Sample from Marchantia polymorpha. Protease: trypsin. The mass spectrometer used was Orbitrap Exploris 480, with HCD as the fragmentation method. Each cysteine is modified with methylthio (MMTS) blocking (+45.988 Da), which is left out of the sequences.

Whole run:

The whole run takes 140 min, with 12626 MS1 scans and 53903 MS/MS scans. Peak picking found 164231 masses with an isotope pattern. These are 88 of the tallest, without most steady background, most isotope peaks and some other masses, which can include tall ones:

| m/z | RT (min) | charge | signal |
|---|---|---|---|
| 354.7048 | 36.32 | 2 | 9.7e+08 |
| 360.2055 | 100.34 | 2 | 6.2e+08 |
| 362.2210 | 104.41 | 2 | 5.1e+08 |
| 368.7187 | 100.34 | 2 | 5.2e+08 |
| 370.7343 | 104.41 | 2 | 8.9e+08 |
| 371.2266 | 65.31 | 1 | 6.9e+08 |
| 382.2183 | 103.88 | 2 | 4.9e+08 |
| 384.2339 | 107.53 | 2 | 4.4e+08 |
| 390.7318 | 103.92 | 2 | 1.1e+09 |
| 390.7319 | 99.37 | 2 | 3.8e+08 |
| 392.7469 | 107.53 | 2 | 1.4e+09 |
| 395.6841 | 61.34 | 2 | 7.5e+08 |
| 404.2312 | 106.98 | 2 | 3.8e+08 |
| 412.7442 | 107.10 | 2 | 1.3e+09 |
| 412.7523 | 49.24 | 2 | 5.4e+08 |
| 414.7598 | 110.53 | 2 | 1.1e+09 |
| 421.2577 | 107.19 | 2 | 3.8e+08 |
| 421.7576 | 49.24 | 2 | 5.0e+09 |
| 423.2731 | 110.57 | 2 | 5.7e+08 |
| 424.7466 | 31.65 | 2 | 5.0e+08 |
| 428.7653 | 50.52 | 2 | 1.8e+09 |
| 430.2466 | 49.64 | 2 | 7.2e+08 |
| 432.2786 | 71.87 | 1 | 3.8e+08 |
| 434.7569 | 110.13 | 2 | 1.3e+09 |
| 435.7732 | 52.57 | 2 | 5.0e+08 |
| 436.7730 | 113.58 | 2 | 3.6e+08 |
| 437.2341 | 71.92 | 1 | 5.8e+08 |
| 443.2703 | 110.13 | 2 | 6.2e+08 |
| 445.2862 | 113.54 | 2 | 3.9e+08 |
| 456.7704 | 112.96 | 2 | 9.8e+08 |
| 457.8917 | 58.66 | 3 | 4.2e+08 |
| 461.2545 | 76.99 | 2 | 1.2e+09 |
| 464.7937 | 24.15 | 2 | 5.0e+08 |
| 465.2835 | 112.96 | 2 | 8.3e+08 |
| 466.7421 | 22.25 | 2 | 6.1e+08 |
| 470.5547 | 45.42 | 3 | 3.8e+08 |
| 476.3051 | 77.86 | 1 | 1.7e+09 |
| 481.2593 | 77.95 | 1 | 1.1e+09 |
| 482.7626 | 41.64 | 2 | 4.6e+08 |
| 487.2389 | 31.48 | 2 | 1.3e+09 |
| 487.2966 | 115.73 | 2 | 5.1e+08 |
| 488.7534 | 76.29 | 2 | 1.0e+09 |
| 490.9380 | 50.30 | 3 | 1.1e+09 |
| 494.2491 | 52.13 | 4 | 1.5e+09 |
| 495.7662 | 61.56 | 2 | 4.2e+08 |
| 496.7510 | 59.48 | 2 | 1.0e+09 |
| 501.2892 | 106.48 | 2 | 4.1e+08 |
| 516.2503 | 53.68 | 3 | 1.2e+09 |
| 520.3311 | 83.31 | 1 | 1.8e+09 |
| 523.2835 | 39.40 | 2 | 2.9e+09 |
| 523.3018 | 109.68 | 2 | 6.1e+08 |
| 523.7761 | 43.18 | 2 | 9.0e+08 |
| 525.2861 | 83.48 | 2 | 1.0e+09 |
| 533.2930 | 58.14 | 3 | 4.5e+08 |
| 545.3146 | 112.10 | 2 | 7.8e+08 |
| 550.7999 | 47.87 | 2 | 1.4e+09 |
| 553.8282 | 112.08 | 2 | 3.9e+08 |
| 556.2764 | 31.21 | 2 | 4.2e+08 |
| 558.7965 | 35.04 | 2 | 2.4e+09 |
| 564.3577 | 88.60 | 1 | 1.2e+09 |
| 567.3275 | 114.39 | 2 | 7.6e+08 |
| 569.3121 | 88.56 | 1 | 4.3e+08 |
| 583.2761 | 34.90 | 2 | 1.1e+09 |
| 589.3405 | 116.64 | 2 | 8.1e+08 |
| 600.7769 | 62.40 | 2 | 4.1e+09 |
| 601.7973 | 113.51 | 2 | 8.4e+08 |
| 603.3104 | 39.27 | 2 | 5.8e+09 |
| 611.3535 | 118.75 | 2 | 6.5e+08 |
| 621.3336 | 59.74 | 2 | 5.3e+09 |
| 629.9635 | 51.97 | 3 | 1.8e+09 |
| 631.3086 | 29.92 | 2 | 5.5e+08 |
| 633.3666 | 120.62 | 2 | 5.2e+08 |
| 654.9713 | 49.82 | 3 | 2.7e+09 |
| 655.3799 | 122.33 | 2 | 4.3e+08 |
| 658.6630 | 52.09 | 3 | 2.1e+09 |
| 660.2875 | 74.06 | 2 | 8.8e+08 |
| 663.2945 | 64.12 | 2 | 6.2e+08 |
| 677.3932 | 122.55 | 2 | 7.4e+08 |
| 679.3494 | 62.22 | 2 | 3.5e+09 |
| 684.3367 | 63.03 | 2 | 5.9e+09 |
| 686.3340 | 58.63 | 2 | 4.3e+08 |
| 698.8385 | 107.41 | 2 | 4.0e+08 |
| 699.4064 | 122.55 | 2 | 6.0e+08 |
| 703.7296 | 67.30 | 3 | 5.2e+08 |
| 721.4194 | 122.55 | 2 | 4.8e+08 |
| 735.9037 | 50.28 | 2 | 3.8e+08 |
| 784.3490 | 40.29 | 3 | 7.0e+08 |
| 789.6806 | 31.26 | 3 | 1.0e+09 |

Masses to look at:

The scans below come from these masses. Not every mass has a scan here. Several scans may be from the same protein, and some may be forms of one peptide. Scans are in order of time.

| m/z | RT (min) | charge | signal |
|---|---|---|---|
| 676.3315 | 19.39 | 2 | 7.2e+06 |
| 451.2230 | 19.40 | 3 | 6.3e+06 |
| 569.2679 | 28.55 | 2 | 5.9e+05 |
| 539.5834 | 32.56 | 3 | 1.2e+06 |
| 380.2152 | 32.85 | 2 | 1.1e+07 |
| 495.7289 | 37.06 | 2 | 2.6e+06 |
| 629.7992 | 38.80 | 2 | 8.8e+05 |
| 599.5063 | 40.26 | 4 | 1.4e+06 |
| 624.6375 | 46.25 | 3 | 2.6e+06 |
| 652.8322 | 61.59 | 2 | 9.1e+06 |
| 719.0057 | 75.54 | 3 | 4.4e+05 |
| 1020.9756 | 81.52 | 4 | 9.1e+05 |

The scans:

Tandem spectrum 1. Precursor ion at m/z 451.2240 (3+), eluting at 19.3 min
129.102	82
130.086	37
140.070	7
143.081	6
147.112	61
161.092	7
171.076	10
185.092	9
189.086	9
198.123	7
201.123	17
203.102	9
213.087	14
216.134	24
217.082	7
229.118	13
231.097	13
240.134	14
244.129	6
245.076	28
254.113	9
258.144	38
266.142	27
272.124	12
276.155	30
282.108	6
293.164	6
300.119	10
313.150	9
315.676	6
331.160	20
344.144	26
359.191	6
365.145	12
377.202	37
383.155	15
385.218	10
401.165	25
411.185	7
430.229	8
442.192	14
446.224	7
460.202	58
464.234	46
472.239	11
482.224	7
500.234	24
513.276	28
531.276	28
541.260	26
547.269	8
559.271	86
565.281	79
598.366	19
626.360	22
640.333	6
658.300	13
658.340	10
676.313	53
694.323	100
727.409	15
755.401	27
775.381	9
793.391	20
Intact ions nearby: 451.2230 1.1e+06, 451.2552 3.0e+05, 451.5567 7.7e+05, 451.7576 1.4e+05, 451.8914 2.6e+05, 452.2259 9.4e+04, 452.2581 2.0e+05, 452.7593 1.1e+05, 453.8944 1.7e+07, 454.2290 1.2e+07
Fragment matches:
ion	m/z
y(1) +K	147.112
y(2) +E	276.155
y(3) +T	377.202
y(4) +S	464.234
y(5) +T	565.281
y(6) +E	694.323
y(7) +V	793.391
b(2) +SK	216.134
b(3) +D	331.160
b(4) +E	460.202
b(5) +V	559.271
b(6) +V	658.340
y(1)-H2O	129.102
y(1)-NH3	130.086
y(2)-H2O	258.144
y(3)-H2O	359.191
y(4)-H2O	446.224
y(5)-H2O	547.269
y(6)-H2O	676.313
y(7)-H2O	775.381
b(2)-H2O	198.123
b(3)-H2O	313.150
b(4)-H2O	442.192
b(5)-H2O	541.260
b(6)-H2O	640.333
a(5)	531.276
int TS-CO	161.092
int TS-H2O	171.076
int TS	189.086
int EV-CO	201.123
int ET-CO	203.102
int ET-H2O	213.087
int DE-CO	217.082
int EV	229.118
int ET	231.097
int KD	244.129
int DE	245.076
int DEV	344.144
int KDEV	472.239
Putative peptide: SKDEVVETSTEK [99%]

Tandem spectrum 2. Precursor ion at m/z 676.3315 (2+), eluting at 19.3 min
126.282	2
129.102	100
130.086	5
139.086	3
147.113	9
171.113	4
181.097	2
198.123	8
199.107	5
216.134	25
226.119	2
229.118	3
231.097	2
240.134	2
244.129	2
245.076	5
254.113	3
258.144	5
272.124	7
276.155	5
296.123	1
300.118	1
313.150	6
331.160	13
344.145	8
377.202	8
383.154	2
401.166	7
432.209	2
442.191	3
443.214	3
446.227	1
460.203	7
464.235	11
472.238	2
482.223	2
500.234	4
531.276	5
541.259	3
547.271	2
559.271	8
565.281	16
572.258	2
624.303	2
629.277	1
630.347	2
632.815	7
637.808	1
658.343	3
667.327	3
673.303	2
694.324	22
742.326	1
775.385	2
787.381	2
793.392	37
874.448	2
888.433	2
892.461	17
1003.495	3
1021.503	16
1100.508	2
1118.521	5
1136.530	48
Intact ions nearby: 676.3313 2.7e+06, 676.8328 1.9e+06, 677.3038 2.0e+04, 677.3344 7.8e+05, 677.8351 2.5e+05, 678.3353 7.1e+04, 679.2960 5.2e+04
The same neutral mass as scan 1, in a different charge state and at about the same time. Shared peaks include scan 1's b(6), y(1), y(2), y(3), y(4), y(5), y(6) and y(7).
Fragment matches:
ion	m/z
y(1) +K	147.113
y(2) +E	276.155
y(3) +T	377.202
y(4) +S	464.235
y(5) +T	565.281
y(6) +E	694.324
y(7) +V	793.392
y(8) +V	892.461
y(9) +E	1021.503
y(10) +D	1136.530
y(11)^2 +K	632.815
b(2) +SK	216.134
b(3) +D	331.160
b(4) +E	460.203
b(5) +V	559.271
b(6) +V	658.343
b(7) +E	787.381
b(8) +T	888.433
y(1)-H2O	129.102
y(1)-NH3	130.086
y(2)-H2O	258.144
y(4)-H2O	446.227
y(5)-H2O	547.271
y(7)-H2O	775.385
y(8)-H2O	874.448
y(9)-H2O	1003.495
y(10)-H2O	1118.521
y(11)-NH3^2	624.303
b(2)-H2O	198.123
b(2)-NH3	199.107
b(3)-H2O	313.150
b(4)-H2O	442.191
b(5)-H2O	541.259
a(4)	432.209
a(5)	531.276
a(6)	630.347
parent-H2O^2	667.327
int EV	229.118
int ET	231.097
int KD	244.129
int DE	245.076
int DEV	344.145
int DEVV	443.214
int KDEV	472.238
Putative peptide: SKDEVVETSTEK [99%]

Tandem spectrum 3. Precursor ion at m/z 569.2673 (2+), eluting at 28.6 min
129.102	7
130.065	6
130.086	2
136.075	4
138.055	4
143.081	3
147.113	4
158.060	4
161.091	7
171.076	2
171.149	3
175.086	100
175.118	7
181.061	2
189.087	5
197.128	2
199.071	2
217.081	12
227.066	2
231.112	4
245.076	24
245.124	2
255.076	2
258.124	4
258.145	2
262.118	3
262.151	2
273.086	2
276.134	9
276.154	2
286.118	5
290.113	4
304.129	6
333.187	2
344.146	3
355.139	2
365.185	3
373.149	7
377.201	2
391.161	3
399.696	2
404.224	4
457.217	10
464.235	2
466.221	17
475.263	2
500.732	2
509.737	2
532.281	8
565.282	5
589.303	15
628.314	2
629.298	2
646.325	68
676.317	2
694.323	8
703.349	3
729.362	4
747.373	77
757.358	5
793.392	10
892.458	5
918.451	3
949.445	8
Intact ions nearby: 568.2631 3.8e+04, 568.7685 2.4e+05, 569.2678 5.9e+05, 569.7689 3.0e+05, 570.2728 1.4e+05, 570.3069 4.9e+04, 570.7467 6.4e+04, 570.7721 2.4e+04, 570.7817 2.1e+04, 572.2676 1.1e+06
Fragment matches:
ion	m/z
y(1) +K	147.113
y(2) +E	276.154
y(3) +T	377.201
y(4) +S	464.235
y(5) +T	565.282
y(6) +E	694.323
y(7) +V	793.392
y(8) +V	892.458
b(2) +DE	245.076
b(3) +V	344.146
y(1)-H2O	129.102
y(1)-NH3	130.086
y(2)-H2O	258.145
y(6)-H2O	676.317
b(2)-H2O	227.066
a(2)	217.081
Putative peptide: DEVVETSTEK selected as M+1 [99%]

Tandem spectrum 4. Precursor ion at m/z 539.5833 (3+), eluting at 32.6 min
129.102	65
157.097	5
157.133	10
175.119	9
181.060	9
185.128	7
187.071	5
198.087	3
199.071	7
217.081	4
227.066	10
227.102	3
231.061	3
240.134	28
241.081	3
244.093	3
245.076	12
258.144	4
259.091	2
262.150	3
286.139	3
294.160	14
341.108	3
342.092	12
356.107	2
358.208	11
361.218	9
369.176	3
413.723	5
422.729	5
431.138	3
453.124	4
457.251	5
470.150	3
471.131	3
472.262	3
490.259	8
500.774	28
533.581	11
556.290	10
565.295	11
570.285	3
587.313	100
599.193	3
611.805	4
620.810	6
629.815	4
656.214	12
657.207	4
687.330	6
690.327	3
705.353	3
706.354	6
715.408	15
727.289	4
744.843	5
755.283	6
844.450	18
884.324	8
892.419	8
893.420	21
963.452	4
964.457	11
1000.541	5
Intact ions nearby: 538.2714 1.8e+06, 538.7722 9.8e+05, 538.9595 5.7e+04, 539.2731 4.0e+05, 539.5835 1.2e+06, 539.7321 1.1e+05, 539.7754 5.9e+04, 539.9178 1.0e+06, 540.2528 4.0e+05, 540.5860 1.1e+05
Fragment matches:
ion	m/z
y(1) +R	175.119
y(2) +S	262.150
y(3) +V	361.218
y(4) +E	490.259
y(5) +P	587.313
y(5)^2	294.160
y(6) +K	715.408
y(6)^2	358.208
y(7) +E	844.450
y(7)^2	422.729
y(8)^2 +V	472.262
y(9) +G	1000.541
y(9)^2	500.774
y(10)^2 +E	565.295
y(11)^2 +E	629.815
y(12)^2 +D	687.330
y(13)^2 +D	744.843
b(2) +QD	244.093
y(5)-NH3	570.285
y(7)-H2O^2	413.723
y(10)-H2O^2	556.290
y(11)-H2O^2	620.810
b(2)-NH3	227.066
b(3)-H2O	341.108
b(3)-NH3	342.092
b(4)-H2O	470.150
b(4)-NH3	471.131
b(5)-H2O	599.193
b(6)-H2O	656.214
b(7)-H2O	755.283
b(8)-H2O	884.324
parent-H2O^3	533.581
int GV-CO	129.102
int GV	157.097
int EG	187.071
int DE-CO	217.081
int PE	227.102
int DD	231.061
int EK-H2O	240.134
int EE-H2O	241.081
int DE	245.076
int EK	258.144
int EE	259.091
int EGV	286.139
int DEEG	431.138
Putative peptide: QDDEEGVEKPEVSR [99%]

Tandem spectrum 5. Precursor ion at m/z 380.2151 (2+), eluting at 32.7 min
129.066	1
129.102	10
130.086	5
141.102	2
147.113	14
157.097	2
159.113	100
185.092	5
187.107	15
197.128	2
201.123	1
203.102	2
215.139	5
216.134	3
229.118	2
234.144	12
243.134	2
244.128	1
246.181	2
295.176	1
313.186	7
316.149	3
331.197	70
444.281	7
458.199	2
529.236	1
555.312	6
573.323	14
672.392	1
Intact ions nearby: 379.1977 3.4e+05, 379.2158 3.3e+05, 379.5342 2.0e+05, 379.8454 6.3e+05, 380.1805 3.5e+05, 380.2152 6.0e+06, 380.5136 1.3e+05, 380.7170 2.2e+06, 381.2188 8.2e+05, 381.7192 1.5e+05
Fragment matches:
ion	m/z
y(1) +K	147.113
y(2) +S	234.144
y(3) +P	331.197
y(4) +I	444.281
y(5) +E	573.323
y(6) +V	672.392
b(2) +SV	187.107
b(3) +E	316.149
y(1)-H2O	129.102
y(1)-NH3	130.086
y(2)-H2O	216.134
y(3)-H2O	313.186
y(5)-H2O	555.312
a(2)	159.113
int PS-CO	157.097
int PS	185.092
int VE-CO	201.123
int EI-CO	215.139
int VE	229.118
int EI	243.134
Putative peptide: SVEIPSK [99%]

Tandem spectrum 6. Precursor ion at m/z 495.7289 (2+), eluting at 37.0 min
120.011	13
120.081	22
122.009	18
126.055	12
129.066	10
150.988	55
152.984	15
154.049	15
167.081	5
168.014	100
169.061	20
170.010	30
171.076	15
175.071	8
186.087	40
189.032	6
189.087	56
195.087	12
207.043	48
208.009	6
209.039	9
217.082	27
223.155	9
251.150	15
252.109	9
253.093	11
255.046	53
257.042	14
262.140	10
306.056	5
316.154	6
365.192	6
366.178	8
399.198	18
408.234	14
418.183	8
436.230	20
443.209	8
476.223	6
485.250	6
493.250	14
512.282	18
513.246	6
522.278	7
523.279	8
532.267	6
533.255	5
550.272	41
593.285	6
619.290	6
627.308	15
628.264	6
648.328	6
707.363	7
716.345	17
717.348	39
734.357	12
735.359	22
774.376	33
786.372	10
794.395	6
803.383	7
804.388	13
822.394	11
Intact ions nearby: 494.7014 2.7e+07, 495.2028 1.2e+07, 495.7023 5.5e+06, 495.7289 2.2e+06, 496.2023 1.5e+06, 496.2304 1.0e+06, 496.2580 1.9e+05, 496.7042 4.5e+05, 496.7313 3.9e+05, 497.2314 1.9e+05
Fragment matches:
ion	m/z
y(2) +DK	262.140
y(3) +H	399.198
y(4) +L	512.282
y(5) +D	627.308
y(6) +F	774.376
b(2) +SE	217.082
y(7)-H2O^2	443.209
a(2)	189.087
Imm-F	120.081
Putative peptide: SEFDLHDK [95%]

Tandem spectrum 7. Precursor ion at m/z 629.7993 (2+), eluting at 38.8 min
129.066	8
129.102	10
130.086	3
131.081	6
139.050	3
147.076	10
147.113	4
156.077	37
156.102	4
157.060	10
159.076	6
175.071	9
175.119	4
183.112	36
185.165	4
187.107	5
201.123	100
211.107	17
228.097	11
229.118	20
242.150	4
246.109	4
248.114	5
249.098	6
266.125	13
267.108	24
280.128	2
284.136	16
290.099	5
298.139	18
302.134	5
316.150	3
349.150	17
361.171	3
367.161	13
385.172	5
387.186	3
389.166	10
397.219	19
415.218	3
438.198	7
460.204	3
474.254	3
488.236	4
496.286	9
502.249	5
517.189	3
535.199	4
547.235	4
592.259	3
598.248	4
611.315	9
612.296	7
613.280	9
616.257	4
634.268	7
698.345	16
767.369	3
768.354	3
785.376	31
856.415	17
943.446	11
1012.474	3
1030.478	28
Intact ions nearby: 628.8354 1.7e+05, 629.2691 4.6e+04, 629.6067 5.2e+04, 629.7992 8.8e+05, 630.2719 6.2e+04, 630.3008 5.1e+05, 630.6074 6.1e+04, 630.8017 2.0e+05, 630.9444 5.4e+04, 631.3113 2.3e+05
Fragment matches:
ion	m/z
y(1) +H	156.077
y(2) +Q	284.136
y(3) +I	397.219
y(4) +V	496.286
y(5) +D	611.315
y(6) +S	698.345
y(7) +S	785.376
y(8) +A	856.415
y(9) +S	943.446
y(10) +S	1030.478
b(2) +EV	229.118
b(3) +S	316.150
y(2)-H2O	266.125
y(2)-NH3	267.108
y(7)-H2O	767.369
y(7)-NH3	768.354
y(10)-H2O	1012.474
b(2)-H2O	211.107
b(3)-H2O	298.139
b(4)-H2O	385.172
a(2)	201.123
int SA-CO	131.081
int SS-CO	147.076
int SS-H2O	157.060
int SA	159.076
int SS	175.071
int VS	187.107
int SSA-H2O	228.097
int IQ	242.150
int SSA	246.109
int SSD	290.099
int SDV	302.134
int SSDV	389.166
int SDVI	415.218
Putative peptide: EVSSASSDVIQH [99%]

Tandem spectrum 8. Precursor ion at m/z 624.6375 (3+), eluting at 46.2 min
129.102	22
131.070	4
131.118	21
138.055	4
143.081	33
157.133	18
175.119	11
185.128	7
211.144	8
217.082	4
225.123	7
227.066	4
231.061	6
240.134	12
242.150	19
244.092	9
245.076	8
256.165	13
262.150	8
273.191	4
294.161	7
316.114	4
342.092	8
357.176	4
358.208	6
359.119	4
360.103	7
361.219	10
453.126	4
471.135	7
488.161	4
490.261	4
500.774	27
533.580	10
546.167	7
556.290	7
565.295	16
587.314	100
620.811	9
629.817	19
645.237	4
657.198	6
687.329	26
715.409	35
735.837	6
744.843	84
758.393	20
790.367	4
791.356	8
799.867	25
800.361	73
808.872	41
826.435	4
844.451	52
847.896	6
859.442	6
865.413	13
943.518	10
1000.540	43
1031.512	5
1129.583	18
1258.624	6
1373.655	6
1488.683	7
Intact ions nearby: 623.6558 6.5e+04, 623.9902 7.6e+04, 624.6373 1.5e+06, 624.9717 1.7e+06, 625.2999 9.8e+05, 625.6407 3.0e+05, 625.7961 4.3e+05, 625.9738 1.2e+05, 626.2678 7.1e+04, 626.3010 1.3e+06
Compared with scan 4, this peptide measures about 255.16 Da heavier. Recurring here: scan 4's y(6)^2, y(7), y(9), y(9)^2, y(10)^2, y(11)^2, y(12)^2 and y(13)^2.
Fragment matches:
ion	m/z
y(1) +R	175.119
y(2) +S	262.150
y(3) +V	361.219
y(4) +E	490.261
y(5) +P	587.314
y(5)^2	294.161
y(6) +K	715.409
y(6)^2	358.208
y(7) +E	844.451
y(8) +V	943.518
y(9) +G	1000.540
y(9)^2	500.774
y(10) +E	1129.583
y(10)^2	565.295
y(11) +E	1258.624
y(11)^2	629.817
y(12) +D	1373.655
y(12)^2	687.329
y(13) +D	1488.683
y(13)^2	744.843
y(14)^2 +Q	808.872
y(15)^2 +L	865.413
b(2) +AA	143.081
b(3) +L	256.165
y(7)-H2O	826.435
y(10)-H2O^2	556.290
y(11)-H2O^2	620.811
y(13)-H2O^2	735.837
y(14)-H2O^2	799.867
y(14)-NH3^2	800.361
int AL-CO	157.133
int AL	185.128
int DE-CO	217.082
int DE-H2O	227.066
int DD	231.061
int LQ	242.150
int QD	244.092
int DE	245.076
int EEG	316.114
int DDE-H2O	342.092
int LQD	357.176
int QDD	359.119
int DDE	360.103
int QDDE	488.161
Putative peptide: AALQDDEEGVEKPEVSR [99%]

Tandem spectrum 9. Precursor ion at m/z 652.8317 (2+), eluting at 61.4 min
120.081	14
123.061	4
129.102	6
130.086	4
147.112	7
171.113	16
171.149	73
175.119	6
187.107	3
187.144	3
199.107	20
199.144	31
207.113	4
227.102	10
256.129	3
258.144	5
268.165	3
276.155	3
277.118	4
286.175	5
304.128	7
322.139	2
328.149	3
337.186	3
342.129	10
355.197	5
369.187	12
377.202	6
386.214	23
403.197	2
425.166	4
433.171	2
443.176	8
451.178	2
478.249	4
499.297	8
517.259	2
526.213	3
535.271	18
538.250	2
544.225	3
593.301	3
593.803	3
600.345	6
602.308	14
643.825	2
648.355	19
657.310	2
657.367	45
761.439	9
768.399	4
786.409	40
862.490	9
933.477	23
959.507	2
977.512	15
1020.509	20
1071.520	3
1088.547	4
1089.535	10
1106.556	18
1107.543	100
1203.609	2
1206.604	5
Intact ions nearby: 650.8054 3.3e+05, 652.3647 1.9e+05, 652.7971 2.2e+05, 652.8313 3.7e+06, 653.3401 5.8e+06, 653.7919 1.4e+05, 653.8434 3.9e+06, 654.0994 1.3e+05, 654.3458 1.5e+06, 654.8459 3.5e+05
Fragment matches:
ion	m/z
y(1) +K	147.112
y(2) +E	276.155
y(3) +T	377.202
y(4) +T	478.249
y(5) +G	535.271
y(6) +L	648.355
y(7) +I	761.439
y(8) +T	862.490
y(9) +D	977.512
y(10) +E	1106.556
y(11) +P	1203.609
y(11)^2	602.308
b(2) +TP	199.107
b(3) +E	328.149
b(4) +D	443.176
b(5) +T	544.225
b(6) +I	657.310
y(1)-H2O	129.102
y(1)-NH3	130.086
y(2)-H2O	258.144
y(5)-H2O	517.259
y(9)-H2O	959.507
y(10)-H2O	1088.547
y(10)-NH3	1089.535
y(11)-H2O^2	593.301
b(4)-H2O	425.166
b(5)-H2O	526.213
a(2)	171.113
parent-H2O^2	643.825
int PED	342.129
y(11)-H2O^2 isotope	593.803
Putative peptide: TPEDTILGTTEK [99%]

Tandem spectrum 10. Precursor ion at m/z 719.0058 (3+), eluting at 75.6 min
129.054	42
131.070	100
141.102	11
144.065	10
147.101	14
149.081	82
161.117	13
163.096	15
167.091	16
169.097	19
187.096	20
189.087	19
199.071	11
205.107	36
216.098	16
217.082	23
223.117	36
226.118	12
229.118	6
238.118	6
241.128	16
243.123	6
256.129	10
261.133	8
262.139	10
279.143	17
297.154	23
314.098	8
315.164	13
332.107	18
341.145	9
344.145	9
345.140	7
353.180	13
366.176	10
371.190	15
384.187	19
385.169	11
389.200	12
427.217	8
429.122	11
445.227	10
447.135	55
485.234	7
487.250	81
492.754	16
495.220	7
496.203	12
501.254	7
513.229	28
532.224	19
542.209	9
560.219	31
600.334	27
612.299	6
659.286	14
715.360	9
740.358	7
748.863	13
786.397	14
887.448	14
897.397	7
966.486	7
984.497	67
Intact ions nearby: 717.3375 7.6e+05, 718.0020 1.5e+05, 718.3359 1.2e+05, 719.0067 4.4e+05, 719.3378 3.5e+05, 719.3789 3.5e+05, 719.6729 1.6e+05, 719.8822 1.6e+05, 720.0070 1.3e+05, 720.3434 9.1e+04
Fragment matches:
ion	m/z
y(2) +DK	262.139
y(4) +PQ	487.250
y(5) +L	600.334
y(6) +D	715.360
y(7) +A	786.397
y(8) +T	887.448
y(9) +P	984.497
y(9)^2	492.754
y(14)^2	748.863
b(2) +DT	217.082
b(3) +D	332.107
b(4) +D	447.135
b(5) +I	560.219
b(6) +V	659.286
y(9)-H2O	966.486
y(11)-H2O^2	612.299
b(2)-H2O	199.071
b(3)-H2O	314.098
b(4)-H2O	429.122
b(5)-H2O	542.209
a(2)	189.087
a(5)	532.224
int PAS-H2O	238.118
int PAS	256.129
int PQD	341.145
int DDI	344.145
int SQE	345.140
int PASQ	384.187
int PTAD	385.169
int PASQE	513.229
Putative peptide: DTDDIVPASQEPTADLPQDK [99%]

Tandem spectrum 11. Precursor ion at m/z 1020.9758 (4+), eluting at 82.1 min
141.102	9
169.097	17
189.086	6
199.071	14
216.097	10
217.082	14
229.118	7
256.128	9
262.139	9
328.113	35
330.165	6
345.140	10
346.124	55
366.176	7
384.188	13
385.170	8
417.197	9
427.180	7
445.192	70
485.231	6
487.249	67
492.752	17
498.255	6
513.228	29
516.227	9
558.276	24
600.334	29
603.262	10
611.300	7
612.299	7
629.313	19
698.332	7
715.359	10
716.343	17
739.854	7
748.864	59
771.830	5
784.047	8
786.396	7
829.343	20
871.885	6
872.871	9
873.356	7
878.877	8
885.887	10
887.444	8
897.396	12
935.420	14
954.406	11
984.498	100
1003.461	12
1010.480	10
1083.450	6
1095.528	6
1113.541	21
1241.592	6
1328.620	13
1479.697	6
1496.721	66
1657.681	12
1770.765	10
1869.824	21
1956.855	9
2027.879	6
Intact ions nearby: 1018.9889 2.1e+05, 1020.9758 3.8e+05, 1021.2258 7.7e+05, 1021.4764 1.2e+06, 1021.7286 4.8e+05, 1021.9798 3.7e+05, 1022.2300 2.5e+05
Compared with scan 10, the neutral mass is about 1925.88 Da heavier. The peaks in common include scan 10's y(4), y(5), y(6), y(7), y(8), y(9), y(9)^2 and y(14)^2.
Fragment matches:
ion	m/z
y(2) +DK	262.139
y(4) +PQ	487.249
y(5) +L	600.334
y(6) +D	715.359
y(7) +A	786.396
y(8) +T	887.444
y(9) +P	984.498
y(9)^2	492.752
y(10) +E	1113.541
y(11) +Q	1241.592
y(12) +S	1328.620
y(14) +PA	1496.721
y(14)^2	748.864
b(2) +DT	217.082
b(3) +E	346.124
b(4) +V	445.192
b(5) +I	558.276
b(6) +A	629.313
b(7) +S	716.343
y(10)-H2O	1095.528
y(11)-H2O^2	612.299
y(14)-NH3	1479.697
y(14)-H2O^2	739.854
b(2)-H2O	199.071
b(3)-H2O	328.113
b(4)-H2O	427.180
b(6)-H2O	611.300
b(7)-H2O	698.332
a(2)	189.086
a(4)	417.197
int PA-CO	141.102
int PA	169.097
int SQ	216.097
int EV	229.118
int ASP	256.128
int TEV	330.165
int SQE	345.140
int PASQ	384.188
int PTAD	385.170
int PTADL	498.255
int PASQE	513.228
Putative peptide: DTEVIASPPTTAEQNDEKDTDDIVPASQEPTADLPQDK [90%]

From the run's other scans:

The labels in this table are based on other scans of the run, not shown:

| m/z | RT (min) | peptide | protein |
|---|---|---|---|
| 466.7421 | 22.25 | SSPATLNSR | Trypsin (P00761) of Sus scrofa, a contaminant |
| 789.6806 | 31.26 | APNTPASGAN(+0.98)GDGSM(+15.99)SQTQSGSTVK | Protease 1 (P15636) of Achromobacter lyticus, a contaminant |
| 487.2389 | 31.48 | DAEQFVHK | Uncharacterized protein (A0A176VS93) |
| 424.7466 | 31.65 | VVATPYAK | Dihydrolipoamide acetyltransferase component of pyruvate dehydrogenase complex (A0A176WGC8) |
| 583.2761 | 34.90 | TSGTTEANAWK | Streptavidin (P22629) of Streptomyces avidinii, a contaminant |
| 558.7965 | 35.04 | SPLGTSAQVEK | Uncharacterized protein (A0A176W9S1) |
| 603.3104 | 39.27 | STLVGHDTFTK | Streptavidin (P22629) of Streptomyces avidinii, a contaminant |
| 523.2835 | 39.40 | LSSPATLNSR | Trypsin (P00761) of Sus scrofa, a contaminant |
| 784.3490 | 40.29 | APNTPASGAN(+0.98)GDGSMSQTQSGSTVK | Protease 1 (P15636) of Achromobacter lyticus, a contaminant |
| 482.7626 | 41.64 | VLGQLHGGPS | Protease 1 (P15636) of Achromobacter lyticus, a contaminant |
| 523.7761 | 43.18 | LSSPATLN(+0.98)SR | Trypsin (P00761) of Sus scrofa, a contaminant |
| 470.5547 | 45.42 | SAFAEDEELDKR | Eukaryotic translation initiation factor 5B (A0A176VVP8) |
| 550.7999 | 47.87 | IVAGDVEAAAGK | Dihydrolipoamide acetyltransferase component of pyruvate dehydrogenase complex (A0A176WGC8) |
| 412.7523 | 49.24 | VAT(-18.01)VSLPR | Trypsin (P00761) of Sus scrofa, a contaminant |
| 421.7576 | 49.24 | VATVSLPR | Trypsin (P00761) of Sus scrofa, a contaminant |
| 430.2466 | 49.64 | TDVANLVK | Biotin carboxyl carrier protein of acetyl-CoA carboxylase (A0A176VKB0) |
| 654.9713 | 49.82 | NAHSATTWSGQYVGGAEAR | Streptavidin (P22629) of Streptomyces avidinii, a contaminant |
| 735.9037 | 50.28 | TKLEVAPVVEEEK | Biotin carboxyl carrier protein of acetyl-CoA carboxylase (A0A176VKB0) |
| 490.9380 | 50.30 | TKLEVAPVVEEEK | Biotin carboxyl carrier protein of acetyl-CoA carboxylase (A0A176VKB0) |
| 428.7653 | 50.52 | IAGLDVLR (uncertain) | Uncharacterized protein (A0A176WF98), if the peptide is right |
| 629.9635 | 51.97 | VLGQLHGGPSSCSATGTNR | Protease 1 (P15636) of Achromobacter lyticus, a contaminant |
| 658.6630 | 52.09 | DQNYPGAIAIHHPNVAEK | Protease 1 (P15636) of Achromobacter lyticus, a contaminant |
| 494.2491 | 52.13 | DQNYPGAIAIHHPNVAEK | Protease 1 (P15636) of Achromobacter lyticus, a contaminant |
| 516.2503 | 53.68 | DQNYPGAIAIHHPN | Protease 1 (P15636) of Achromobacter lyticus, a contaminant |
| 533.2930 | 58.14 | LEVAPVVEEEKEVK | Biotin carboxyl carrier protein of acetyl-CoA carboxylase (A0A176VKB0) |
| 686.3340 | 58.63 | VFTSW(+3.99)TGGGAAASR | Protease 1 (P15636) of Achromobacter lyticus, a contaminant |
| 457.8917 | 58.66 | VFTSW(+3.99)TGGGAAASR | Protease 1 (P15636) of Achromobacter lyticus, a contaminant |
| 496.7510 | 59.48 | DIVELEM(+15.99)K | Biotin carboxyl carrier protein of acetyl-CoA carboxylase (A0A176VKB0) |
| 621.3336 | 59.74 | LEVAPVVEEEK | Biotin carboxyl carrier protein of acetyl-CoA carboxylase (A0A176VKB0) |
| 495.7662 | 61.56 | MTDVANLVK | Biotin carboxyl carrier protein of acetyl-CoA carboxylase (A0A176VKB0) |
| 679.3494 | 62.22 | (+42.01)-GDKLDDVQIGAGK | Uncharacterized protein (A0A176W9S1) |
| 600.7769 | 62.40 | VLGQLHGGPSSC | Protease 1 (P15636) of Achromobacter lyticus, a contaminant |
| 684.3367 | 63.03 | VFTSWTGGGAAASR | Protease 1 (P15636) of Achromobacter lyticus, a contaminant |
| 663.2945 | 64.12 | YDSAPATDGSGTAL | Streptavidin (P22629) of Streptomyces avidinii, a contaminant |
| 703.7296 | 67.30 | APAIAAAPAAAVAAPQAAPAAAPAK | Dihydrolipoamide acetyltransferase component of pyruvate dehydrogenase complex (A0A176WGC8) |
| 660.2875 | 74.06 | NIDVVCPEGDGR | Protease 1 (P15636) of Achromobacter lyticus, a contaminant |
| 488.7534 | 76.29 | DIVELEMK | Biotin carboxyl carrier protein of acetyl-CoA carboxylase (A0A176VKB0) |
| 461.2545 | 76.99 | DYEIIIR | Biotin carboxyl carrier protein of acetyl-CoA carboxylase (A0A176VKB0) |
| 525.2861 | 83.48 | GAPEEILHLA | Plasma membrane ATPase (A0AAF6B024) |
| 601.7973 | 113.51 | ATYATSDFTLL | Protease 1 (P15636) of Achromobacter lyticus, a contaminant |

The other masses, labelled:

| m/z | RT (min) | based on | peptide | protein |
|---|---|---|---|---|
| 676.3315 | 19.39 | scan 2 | SKDEVVETSTEK | Uncharacterized protein (A0A2R6WKH0) |
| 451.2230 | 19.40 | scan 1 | SKDEVVETSTEK | Uncharacterized protein (A0A2R6WKH0) |
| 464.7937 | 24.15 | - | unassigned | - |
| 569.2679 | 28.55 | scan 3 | DEVVETSTEK selected as M+1 | Uncharacterized protein (A0A2R6WKH0) |
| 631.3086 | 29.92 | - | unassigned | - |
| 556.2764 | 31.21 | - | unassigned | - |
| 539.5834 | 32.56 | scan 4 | QDDEEGVEKPEVSR | Uncharacterized protein (A0A2R6WKH0) |
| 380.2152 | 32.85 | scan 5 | SVEIPSK | Uncharacterized protein (A0A2R6WKH0) |
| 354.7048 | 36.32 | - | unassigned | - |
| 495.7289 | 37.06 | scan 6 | SEFDLHDK | Uncharacterized protein (A0A2R6WKH0) |
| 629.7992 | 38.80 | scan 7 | EVSSASSDVIQH | Uncharacterized protein (A0A2R6WKH0) |
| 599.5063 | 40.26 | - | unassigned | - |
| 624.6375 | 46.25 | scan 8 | AALQDDEEGVEKPEVSR | Uncharacterized protein (A0A2R6WKH0) |
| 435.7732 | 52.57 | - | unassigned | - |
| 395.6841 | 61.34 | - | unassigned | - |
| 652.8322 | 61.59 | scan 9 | TPEDTILGTTEK | Uncharacterized protein (A0A2R6WKH0) |
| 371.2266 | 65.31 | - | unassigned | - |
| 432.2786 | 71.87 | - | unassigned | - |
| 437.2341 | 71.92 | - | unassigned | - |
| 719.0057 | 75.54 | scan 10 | DTDDIVPASQEPTADLPQDK | Uncharacterized protein (A0A2R6WKH0) |
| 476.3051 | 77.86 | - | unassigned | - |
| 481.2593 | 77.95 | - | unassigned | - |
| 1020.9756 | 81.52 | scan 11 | DTEVIASPPTTAEQNDEKDTDDIVPASQEPTADLPQDK | Uncharacterized protein (A0A2R6WKH0) |
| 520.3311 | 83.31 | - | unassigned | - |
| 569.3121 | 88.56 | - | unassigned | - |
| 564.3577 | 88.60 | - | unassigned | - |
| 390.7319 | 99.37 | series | probably a PEG-type polymer or detergent, in a series 44.026 Da apart in neutral mass | - |
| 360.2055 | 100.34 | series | probably a PEG-type polymer or detergent, in a series 44.026 Da apart in neutral mass | - |
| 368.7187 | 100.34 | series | probably a PEG-type polymer or detergent, in a series 44.026 Da apart in neutral mass | - |
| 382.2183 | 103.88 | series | probably a PEG-type polymer or detergent, in a series 44.026 Da apart in neutral mass | - |
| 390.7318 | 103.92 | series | probably a PEG-type polymer or detergent, in a series 44.026 Da apart in neutral mass | - |
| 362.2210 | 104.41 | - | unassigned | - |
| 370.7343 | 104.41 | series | probably a PEG-type polymer or detergent, in a series 44.026 Da apart in neutral mass | - |
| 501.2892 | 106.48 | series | probably a PEG-type polymer or detergent, in a series 44.026 Da apart in neutral mass | - |
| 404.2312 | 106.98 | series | probably a PEG-type polymer or detergent, in a series 44.026 Da apart in neutral mass | - |
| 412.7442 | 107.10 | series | probably a PEG-type polymer or detergent, in a series 44.026 Da apart in neutral mass | - |
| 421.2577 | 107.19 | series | probably a PEG-type polymer or detergent, in a series 44.026 Da apart in neutral mass | - |
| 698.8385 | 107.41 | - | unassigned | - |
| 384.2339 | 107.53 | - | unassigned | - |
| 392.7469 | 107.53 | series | probably a PEG-type polymer or detergent, in a series 44.026 Da apart in neutral mass | - |
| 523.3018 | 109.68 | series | probably a PEG-type polymer or detergent, in a series 44.026 Da apart in neutral mass | - |
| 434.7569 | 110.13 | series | probably a PEG-type polymer or detergent, in a series 44.026 Da apart in neutral mass | - |
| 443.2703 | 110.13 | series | probably a PEG-type polymer or detergent, in a series 44.026 Da apart in neutral mass | - |
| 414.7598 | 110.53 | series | probably a PEG-type polymer or detergent, in a series 44.026 Da apart in neutral mass | - |
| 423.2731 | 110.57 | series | probably a PEG-type polymer or detergent, in a series 44.026 Da apart in neutral mass | - |
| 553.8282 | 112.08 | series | probably a PEG-type polymer or detergent, in a series 44.026 Da apart in neutral mass | - |
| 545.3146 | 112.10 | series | probably a PEG-type polymer or detergent, in a series 44.026 Da apart in neutral mass | - |
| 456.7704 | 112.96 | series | probably a PEG-type polymer or detergent, in a series 44.026 Da apart in neutral mass | - |
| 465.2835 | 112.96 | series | probably a PEG-type polymer or detergent, in a series 44.026 Da apart in neutral mass | - |
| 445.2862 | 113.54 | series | probably a PEG-type polymer or detergent, in a series 44.026 Da apart in neutral mass | - |
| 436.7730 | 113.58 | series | probably a PEG-type polymer or detergent, in a series 44.026 Da apart in neutral mass | - |
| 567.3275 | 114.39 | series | probably a PEG-type polymer or detergent, in a series 44.026 Da apart in neutral mass | - |
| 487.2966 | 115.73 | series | probably a PEG-type polymer or detergent, in a series 44.026 Da apart in neutral mass | - |
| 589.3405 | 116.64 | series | probably a PEG-type polymer or detergent, in a series 44.026 Da apart in neutral mass | - |
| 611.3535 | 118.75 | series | probably a PEG-type polymer or detergent, in a series 44.026 Da apart in neutral mass | - |
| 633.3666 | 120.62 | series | probably a PEG-type polymer or detergent, in a series 44.026 Da apart in neutral mass | - |
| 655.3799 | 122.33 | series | probably a PEG-type polymer or detergent, in a series 44.026 Da apart in neutral mass | - |
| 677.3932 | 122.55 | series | probably a PEG-type polymer or detergent, in a series 44.026 Da apart in neutral mass | - |
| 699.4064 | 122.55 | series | probably a PEG-type polymer or detergent, in a series 44.026 Da apart in neutral mass | - |
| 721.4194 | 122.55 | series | probably a PEG-type polymer or detergent, in a series 44.026 Da apart in neutral mass | - |

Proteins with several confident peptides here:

- Scans 1, 2, 3, 4, 5, 6, 7, 8, 9, 10 and 11: 10 peptides of Uncharacterized protein (MARPO_0081s0068, A0A2R6WKH0). These scans cover residues 530-536, 545-568, 596-607, 686-693, 709-725 and 750-787 of its 9934 residues.